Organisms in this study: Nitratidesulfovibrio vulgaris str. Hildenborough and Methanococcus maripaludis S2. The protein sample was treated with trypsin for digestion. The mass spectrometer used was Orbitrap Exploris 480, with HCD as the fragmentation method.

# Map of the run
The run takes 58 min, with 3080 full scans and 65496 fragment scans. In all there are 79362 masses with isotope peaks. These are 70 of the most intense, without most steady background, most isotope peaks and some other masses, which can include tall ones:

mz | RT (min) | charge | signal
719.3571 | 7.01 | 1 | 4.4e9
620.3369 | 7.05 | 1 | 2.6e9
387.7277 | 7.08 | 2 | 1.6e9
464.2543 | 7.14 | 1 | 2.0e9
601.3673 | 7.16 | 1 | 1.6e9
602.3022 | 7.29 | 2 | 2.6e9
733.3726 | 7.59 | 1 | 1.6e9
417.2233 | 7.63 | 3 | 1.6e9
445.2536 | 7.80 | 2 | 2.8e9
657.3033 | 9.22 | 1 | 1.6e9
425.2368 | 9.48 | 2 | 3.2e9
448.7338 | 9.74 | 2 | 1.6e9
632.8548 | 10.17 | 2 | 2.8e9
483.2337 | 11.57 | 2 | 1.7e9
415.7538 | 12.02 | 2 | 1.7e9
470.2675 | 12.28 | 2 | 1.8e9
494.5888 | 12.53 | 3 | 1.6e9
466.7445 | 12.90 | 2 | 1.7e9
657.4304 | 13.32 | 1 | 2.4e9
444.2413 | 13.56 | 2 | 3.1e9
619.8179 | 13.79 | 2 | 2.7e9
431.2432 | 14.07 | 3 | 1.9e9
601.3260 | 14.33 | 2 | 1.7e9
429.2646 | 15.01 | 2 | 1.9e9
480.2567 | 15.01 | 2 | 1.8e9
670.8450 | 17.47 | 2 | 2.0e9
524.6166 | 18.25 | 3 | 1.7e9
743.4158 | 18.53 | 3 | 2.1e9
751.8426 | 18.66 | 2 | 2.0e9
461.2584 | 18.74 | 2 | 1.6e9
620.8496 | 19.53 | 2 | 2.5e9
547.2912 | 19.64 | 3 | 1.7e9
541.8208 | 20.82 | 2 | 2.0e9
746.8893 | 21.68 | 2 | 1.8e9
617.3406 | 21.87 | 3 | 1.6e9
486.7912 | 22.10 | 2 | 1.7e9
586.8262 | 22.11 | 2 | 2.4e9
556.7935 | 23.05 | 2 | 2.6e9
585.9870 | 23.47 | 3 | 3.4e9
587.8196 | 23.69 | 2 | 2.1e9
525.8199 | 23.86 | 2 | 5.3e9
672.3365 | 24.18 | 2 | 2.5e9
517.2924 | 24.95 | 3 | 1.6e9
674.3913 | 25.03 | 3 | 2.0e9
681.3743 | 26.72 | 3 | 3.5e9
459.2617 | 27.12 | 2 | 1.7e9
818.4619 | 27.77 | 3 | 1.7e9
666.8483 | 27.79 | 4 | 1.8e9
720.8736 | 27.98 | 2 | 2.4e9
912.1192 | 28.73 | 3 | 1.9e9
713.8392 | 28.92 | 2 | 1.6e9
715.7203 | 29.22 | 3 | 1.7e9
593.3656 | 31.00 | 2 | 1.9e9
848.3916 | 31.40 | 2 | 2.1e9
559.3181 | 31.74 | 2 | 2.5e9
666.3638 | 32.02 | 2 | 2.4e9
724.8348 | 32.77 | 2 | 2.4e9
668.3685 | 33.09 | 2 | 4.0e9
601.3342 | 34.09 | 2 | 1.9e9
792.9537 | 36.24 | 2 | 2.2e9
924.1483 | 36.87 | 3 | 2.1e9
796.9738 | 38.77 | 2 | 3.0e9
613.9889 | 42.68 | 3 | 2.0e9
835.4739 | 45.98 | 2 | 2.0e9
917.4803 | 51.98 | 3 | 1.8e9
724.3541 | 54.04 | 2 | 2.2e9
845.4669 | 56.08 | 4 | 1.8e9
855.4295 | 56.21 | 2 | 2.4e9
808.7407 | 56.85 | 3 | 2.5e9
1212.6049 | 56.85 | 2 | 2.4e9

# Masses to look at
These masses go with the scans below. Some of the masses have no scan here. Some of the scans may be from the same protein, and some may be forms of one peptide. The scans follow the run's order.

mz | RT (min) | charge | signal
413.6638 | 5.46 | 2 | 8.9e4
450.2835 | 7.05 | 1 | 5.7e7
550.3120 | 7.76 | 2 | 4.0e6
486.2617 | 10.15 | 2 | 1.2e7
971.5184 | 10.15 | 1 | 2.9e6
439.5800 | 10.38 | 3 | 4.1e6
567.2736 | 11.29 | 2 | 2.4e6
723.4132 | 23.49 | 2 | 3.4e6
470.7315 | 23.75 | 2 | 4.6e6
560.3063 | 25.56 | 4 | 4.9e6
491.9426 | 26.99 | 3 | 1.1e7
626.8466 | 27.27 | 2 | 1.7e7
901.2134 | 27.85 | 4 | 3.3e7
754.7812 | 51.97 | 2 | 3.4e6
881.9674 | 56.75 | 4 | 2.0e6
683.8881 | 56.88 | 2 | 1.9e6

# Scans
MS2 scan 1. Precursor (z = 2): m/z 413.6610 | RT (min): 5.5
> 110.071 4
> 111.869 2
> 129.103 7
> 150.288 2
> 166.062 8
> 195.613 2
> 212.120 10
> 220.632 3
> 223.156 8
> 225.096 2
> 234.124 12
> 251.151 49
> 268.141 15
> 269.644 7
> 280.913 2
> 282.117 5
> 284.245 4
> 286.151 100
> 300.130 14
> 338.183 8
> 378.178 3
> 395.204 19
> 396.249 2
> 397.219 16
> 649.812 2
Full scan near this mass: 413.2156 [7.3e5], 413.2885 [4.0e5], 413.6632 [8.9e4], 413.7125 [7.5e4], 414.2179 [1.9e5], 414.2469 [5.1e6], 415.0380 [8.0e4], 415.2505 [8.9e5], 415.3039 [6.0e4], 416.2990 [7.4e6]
Peak labels: none
Sequence: unassigned

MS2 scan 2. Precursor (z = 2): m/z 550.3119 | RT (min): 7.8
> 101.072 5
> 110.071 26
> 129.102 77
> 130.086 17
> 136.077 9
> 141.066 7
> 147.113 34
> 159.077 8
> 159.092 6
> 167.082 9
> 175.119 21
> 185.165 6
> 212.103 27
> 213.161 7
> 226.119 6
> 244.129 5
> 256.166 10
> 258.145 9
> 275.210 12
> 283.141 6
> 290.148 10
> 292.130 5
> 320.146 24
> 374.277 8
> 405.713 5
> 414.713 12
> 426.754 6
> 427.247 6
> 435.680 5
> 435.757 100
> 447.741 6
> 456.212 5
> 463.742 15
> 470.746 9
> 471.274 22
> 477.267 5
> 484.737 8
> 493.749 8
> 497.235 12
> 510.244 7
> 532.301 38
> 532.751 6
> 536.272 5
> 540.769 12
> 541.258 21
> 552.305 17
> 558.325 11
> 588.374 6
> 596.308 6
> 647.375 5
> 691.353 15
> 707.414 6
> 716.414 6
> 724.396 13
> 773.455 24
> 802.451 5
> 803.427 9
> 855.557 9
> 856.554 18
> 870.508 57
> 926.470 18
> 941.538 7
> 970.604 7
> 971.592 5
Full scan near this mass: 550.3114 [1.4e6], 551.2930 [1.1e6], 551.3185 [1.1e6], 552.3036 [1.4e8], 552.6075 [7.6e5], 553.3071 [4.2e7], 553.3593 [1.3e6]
Peak labels:
* 101.072 = imm. Q
* 129.102 = y_1-H2O
* 130.086 = y_1-NH3
* 141.066 = b_2-H2O
* 147.113 = y_1
* 159.077 = b_2
* 212.103 = b_3-H2O
* 226.119 = int(APG)
* 275.210 = y_2
* 283.141 = int(PGQ)
* 374.277 = y_3
* 426.754 = y_8-H2O++
* 427.247 = y_8-NH3++
* 435.757 = y_8++
* 471.274 = y_9++
* 497.235 = int(PGQVD)
* 588.374 = y_5
* 596.308 = int(PGQVDV)
* 773.455 = y_7
* 870.508 = y_8
* 941.538 = y_9
Sequence: ASAPGQVDVKK
ID confidence: 99%
Next best: n/a
From: 3-dehydroquinate dehydratase (aroD, Q6LXF7)

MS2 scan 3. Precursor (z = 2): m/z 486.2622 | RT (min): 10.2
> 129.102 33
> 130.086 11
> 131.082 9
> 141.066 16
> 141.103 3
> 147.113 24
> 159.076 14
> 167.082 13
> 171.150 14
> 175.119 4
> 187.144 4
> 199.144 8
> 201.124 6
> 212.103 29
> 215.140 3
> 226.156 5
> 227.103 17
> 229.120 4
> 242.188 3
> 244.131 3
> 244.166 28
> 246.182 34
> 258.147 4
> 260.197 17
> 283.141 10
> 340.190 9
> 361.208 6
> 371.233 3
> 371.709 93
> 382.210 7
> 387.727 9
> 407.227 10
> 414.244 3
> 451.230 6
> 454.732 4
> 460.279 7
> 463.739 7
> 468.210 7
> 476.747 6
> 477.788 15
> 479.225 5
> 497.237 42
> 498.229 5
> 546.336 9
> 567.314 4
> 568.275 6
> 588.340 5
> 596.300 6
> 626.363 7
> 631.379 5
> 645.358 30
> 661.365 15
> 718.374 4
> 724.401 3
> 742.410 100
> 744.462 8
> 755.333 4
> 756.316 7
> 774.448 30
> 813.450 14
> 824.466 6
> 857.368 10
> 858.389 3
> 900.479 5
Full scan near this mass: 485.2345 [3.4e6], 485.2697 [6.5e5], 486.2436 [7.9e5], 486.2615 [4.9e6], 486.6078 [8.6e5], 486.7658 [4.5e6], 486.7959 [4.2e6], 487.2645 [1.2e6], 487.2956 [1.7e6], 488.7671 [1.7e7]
Relative to scan 2, this peptide measures about 128.10 Da lighter. Shared peaks include scan 2's b_2 and y_1. Moved by the same mass, divided by the ion's charge: that scan's y_3 to 246.182 (y_2 here), y_5 to 460.279 (y_4 here), y_7 to 645.358 (y_6 here), y_8 to 742.410 (y_7 here), y_8++ to 371.709 (y_7++ here).
Peak labels:
* 129.102 = y_1-H2O
* 130.086 = y_1-NH3
* 131.082 = a_2
* 141.066 = b_2-H2O
* 147.113 = y_1
* 159.076 = b_2
* 212.103 = b_3-H2O
* 246.182 = y_2
* 283.141 = int(PGQ)
* 361.208 = y_3
* 371.709 = y_7++
* 382.210 = int(PGQV)
* 407.227 = y_8++
* 460.279 = y_4
* 497.237 = int(PGQVD)
* 588.340 = y_5
* 645.358 = y_6
* 724.401 = y_7-H2O
* 742.410 = y_7
* 813.450 = y_8
* 900.479 = y_9
Sequence: ASAPGQVDVK
ID confidence: 99%
Next best: n/a
From: 3-dehydroquinate dehydratase (aroD, Q6LXF7)

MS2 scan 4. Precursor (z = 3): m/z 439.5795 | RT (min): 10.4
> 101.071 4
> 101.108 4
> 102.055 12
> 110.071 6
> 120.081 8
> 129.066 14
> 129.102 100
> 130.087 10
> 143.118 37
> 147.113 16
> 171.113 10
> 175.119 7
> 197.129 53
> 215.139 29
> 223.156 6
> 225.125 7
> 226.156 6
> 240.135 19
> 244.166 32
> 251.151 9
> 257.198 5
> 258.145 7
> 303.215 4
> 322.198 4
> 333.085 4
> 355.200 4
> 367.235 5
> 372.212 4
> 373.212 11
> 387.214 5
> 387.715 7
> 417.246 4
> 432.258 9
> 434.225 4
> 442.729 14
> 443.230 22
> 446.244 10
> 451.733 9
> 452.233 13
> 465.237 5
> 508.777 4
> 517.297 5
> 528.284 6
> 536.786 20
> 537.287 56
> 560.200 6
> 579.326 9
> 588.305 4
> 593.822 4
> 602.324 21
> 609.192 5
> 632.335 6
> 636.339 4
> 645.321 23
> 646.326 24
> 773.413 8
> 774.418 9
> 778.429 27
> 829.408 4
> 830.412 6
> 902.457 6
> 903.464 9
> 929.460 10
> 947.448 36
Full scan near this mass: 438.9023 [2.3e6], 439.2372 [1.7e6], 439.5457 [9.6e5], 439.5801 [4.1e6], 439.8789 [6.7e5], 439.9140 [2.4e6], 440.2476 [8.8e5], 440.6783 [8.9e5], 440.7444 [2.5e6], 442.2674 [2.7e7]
Peak labels:
* 101.108 = imm. K
* 110.071 = imm. H
* 129.102 = y_1-H2O
* 130.087 = y_1-NH3
* 147.113 = y_1
* 257.198 = y_2-H2O
* 536.786 = y_8-NH3++
* 593.822 = y_9-NH3++
* 602.324 = y_9++
Sequence: LNYHRMNLKK
ID confidence: 25%
Next best: n/a

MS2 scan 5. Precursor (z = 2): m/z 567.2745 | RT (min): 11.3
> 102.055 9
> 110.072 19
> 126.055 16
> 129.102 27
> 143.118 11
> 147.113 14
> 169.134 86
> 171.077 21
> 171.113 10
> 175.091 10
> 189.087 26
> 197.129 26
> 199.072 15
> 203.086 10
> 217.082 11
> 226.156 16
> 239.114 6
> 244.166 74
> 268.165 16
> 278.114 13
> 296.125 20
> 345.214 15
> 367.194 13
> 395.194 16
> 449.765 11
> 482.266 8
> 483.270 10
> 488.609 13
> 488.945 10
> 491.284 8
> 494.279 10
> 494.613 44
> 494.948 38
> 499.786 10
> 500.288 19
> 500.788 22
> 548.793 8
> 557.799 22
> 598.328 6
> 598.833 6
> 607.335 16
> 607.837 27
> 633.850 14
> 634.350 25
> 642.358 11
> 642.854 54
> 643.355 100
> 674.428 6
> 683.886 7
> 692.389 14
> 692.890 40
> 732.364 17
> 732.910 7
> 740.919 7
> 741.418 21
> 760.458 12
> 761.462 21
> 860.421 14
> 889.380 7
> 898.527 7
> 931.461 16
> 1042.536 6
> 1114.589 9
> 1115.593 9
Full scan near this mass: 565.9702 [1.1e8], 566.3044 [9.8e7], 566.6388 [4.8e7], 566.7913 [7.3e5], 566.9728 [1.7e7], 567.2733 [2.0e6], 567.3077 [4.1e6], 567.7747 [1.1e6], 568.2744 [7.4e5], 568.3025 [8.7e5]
Peak labels: none
Sequence: unknown

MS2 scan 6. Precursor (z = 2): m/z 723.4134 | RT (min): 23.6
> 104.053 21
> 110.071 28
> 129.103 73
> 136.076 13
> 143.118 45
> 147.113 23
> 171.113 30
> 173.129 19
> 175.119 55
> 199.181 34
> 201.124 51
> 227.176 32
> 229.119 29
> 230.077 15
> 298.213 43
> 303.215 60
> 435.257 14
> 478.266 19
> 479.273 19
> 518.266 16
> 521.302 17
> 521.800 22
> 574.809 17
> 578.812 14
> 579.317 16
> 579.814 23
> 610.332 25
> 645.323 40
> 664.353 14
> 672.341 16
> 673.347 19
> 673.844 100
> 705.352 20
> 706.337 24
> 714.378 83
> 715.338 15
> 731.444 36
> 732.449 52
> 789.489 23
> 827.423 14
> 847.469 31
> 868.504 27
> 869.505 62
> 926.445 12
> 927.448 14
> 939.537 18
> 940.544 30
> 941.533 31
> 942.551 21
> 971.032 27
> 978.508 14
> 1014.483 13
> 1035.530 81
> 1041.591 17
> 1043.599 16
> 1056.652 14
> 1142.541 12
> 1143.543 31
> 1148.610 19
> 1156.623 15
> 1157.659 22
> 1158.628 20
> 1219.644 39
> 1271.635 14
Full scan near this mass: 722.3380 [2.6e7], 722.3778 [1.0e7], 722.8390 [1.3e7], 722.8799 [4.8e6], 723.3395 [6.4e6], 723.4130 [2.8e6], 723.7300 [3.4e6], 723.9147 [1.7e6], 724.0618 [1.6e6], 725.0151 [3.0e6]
Peak labels:
* 104.053 = imm. M
* 175.119 = y_1
* 199.181 = a_2
* 227.176 = b_2
* 298.213 = b_3
* 518.266 = y_10++
* 574.809 = y_11++
* 610.332 = y_12++
* 847.469 = y_8
* 978.508 = y_9
* 1035.530 = y_10
* 1148.610 = y_11
* 1219.644 = y_12
Sequence: IIAIGMGESGKLTR
ID confidence: 90%
Next best: n/a
From: 3-dehydroquinate dehydratase (aroD, Q6LXF7)

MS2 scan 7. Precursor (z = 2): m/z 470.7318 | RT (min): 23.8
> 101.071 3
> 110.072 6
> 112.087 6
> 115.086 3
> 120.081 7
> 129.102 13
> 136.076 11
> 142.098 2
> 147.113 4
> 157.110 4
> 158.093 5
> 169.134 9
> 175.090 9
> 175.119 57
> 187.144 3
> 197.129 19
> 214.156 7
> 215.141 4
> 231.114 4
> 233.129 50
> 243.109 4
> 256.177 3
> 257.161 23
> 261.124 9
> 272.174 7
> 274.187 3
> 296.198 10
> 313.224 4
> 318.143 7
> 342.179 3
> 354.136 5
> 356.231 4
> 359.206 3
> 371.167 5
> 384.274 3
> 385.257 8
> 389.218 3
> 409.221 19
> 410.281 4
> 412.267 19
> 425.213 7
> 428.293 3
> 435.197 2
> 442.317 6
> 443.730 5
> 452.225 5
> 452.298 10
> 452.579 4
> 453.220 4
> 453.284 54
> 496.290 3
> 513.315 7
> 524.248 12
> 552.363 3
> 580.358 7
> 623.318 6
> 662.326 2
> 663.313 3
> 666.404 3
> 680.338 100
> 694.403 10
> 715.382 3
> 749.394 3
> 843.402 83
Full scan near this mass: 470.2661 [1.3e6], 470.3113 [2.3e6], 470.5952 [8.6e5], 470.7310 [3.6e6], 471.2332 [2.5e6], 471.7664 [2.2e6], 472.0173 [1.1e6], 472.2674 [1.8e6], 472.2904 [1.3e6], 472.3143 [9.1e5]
Peak labels: none
Sequence: unknown

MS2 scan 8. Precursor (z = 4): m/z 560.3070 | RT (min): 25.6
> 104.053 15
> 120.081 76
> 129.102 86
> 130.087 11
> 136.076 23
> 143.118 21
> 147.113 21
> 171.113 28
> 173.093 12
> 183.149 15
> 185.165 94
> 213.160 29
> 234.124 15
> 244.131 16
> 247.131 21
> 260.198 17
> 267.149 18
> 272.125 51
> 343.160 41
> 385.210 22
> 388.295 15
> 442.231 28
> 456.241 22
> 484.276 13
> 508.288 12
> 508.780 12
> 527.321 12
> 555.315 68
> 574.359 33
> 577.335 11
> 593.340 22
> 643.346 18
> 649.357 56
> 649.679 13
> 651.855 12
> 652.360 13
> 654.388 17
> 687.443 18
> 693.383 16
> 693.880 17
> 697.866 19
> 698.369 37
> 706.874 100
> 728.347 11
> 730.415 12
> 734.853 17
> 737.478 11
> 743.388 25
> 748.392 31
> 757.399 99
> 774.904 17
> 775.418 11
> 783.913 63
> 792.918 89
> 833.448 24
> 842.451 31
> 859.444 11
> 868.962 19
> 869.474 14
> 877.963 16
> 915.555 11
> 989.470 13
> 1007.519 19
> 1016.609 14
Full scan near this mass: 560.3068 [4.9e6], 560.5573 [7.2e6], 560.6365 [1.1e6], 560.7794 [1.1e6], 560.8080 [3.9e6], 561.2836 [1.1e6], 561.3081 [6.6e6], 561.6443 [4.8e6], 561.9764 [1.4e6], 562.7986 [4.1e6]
Peak labels: none
Sequence: not identified

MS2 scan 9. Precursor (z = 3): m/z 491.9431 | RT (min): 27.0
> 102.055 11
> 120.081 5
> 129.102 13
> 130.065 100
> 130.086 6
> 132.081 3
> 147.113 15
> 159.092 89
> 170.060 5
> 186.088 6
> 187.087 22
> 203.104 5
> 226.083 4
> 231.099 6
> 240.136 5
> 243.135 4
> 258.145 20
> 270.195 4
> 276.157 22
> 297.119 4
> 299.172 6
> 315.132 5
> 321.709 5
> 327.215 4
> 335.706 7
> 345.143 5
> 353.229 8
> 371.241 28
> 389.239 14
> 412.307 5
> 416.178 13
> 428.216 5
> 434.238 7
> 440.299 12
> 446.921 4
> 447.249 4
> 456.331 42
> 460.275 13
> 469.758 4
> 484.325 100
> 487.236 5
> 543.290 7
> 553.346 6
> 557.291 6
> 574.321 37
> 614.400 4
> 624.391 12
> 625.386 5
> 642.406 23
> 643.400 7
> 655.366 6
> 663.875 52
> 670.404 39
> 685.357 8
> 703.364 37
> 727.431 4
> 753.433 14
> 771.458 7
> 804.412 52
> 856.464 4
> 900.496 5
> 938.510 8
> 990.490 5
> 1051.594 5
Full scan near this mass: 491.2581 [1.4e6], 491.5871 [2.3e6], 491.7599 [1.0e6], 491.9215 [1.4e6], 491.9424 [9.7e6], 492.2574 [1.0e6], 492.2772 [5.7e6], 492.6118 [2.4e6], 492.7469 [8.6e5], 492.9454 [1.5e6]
Peak labels: none
Sequence: unknown

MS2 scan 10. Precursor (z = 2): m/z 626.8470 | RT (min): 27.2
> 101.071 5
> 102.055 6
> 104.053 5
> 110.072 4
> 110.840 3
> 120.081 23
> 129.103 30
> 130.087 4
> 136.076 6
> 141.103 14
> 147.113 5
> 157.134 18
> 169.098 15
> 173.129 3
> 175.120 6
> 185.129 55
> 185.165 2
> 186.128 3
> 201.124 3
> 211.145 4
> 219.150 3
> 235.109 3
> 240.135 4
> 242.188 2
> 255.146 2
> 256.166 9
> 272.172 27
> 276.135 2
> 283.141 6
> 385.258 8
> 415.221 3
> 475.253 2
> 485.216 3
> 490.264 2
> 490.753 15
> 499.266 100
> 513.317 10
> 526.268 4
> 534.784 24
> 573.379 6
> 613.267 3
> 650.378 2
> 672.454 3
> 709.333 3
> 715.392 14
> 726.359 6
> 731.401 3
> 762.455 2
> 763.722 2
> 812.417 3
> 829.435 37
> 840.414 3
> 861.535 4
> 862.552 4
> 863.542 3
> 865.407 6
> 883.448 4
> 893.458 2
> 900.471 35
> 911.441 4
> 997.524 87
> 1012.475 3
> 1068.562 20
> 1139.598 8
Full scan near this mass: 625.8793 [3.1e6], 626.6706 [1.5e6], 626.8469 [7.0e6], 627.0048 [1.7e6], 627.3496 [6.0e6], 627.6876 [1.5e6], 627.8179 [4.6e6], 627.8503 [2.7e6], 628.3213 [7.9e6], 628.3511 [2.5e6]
Peak labels: none
Sequence: no peptide assigned

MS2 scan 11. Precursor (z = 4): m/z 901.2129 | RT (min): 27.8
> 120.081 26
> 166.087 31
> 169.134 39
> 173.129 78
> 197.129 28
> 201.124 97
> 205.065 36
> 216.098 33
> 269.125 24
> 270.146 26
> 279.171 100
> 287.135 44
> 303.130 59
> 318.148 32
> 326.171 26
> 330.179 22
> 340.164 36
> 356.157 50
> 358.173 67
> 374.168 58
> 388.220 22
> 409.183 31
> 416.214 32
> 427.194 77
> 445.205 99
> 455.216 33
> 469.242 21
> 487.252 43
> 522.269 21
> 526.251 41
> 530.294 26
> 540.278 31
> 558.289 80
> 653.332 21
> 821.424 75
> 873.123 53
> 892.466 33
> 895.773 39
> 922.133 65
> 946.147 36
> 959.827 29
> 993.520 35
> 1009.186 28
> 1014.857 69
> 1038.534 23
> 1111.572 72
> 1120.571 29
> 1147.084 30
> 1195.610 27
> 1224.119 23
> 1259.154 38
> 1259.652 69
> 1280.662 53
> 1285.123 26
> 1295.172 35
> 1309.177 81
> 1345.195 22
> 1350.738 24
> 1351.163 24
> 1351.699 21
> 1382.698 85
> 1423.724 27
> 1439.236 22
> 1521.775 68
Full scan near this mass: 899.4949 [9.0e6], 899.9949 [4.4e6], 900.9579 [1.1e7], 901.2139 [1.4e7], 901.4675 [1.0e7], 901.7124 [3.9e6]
Peak labels: none
Sequence: no reliable match

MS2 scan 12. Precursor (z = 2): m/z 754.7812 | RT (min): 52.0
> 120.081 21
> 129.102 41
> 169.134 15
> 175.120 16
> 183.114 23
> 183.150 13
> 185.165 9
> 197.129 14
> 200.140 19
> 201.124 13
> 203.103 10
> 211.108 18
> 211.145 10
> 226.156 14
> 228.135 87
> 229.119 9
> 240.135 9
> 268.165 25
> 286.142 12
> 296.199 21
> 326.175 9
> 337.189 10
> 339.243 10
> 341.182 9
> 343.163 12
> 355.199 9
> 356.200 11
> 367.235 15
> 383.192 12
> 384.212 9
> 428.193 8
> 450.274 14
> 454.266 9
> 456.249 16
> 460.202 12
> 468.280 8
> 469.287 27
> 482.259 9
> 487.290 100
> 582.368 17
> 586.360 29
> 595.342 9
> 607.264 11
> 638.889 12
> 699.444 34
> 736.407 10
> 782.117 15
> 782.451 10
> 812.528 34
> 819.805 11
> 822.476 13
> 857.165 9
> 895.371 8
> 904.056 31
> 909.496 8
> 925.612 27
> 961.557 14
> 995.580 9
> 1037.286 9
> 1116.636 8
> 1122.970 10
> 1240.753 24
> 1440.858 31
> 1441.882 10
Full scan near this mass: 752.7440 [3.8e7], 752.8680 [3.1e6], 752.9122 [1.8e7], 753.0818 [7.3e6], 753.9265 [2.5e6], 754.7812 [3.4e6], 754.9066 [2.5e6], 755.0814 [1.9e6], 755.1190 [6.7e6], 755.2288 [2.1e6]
Peak labels: none
Sequence: unassigned

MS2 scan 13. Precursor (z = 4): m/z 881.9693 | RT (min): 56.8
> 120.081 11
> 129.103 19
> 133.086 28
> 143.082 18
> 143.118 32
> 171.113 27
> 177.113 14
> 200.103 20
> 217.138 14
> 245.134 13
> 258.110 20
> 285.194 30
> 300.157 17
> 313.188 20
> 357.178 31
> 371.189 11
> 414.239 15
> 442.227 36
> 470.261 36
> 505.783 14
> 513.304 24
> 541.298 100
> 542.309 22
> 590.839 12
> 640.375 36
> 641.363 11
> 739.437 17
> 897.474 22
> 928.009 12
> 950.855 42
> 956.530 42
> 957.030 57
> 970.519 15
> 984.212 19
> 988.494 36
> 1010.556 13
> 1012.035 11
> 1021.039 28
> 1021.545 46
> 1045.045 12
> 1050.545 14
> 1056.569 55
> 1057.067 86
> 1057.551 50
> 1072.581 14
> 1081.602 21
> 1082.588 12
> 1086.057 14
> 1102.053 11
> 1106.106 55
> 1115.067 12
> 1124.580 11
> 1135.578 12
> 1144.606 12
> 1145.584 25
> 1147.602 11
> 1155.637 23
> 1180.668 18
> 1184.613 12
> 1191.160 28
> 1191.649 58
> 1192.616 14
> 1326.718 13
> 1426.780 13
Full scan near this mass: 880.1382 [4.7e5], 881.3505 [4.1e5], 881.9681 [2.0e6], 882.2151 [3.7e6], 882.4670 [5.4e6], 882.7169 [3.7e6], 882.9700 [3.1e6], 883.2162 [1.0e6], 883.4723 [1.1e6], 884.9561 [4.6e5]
Peak labels: none
Sequence: not identified

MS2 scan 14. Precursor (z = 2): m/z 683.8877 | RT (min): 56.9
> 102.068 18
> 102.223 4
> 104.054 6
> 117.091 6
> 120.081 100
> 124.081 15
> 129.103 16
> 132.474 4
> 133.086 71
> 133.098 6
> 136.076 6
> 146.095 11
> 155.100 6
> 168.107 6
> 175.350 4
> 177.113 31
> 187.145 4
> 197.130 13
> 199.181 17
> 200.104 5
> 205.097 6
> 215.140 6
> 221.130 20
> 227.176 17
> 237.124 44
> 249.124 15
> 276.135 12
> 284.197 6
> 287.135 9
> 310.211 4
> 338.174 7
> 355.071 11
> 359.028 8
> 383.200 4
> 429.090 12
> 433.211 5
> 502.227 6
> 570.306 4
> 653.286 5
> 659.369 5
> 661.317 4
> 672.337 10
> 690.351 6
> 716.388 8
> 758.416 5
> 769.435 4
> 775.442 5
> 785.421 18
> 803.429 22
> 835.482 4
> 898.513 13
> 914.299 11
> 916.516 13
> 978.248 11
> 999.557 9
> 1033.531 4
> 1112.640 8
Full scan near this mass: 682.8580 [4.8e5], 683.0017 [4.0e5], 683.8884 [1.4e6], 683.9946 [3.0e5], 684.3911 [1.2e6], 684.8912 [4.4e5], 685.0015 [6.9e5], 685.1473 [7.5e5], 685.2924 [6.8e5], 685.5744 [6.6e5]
Peak labels:
* 120.081 = imm. F
* 199.181 = a_2
* 227.176 = b_2
* 237.124 = y_2
* 284.197 = b_3
* 338.174 = y_3
* 433.211 = int(GLDF)
* 659.369 = b_6
* 716.388 = b_7
* 785.421 = b_8-H2O
* 803.429 = b_8
* 898.513 = b_9-H2O
* 916.516 = b_9
* 1112.640 = b_11-H2O
Sequence: ILGLDFGSILTFA
ID confidence: 99%
Next best: n/a
From: 3-dehydroquinate dehydratase (aroD, Q6LXF7)

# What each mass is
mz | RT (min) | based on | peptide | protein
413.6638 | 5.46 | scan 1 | unknown | -
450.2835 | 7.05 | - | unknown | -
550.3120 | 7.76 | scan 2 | ASAPGQVDVKK | aroD
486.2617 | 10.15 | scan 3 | ASAPGQVDVK | aroD
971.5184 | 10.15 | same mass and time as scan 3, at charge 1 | ASAPGQVDVK | aroD
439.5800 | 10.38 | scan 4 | LNYHRMNLKK (only a guess) | -
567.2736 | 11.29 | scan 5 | unknown | -
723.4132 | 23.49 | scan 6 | IIAIGMGESGKLTR | aroD
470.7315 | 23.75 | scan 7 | unknown | -
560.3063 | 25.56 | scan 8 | unknown | -
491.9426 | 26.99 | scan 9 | unknown | -
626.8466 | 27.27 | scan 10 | unknown | -
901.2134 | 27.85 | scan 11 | unknown | -
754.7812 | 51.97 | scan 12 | unknown | -
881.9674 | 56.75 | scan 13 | unknown | -
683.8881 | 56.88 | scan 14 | ILGLDFGSILTFA | aroD

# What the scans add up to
- Scans 2, 3, 6 and 14: 4 peptides of 3-dehydroquinate dehydratase (aroD, Q6LXF7). These scans cover residues 167-193 and 199-209 of its 218 residues.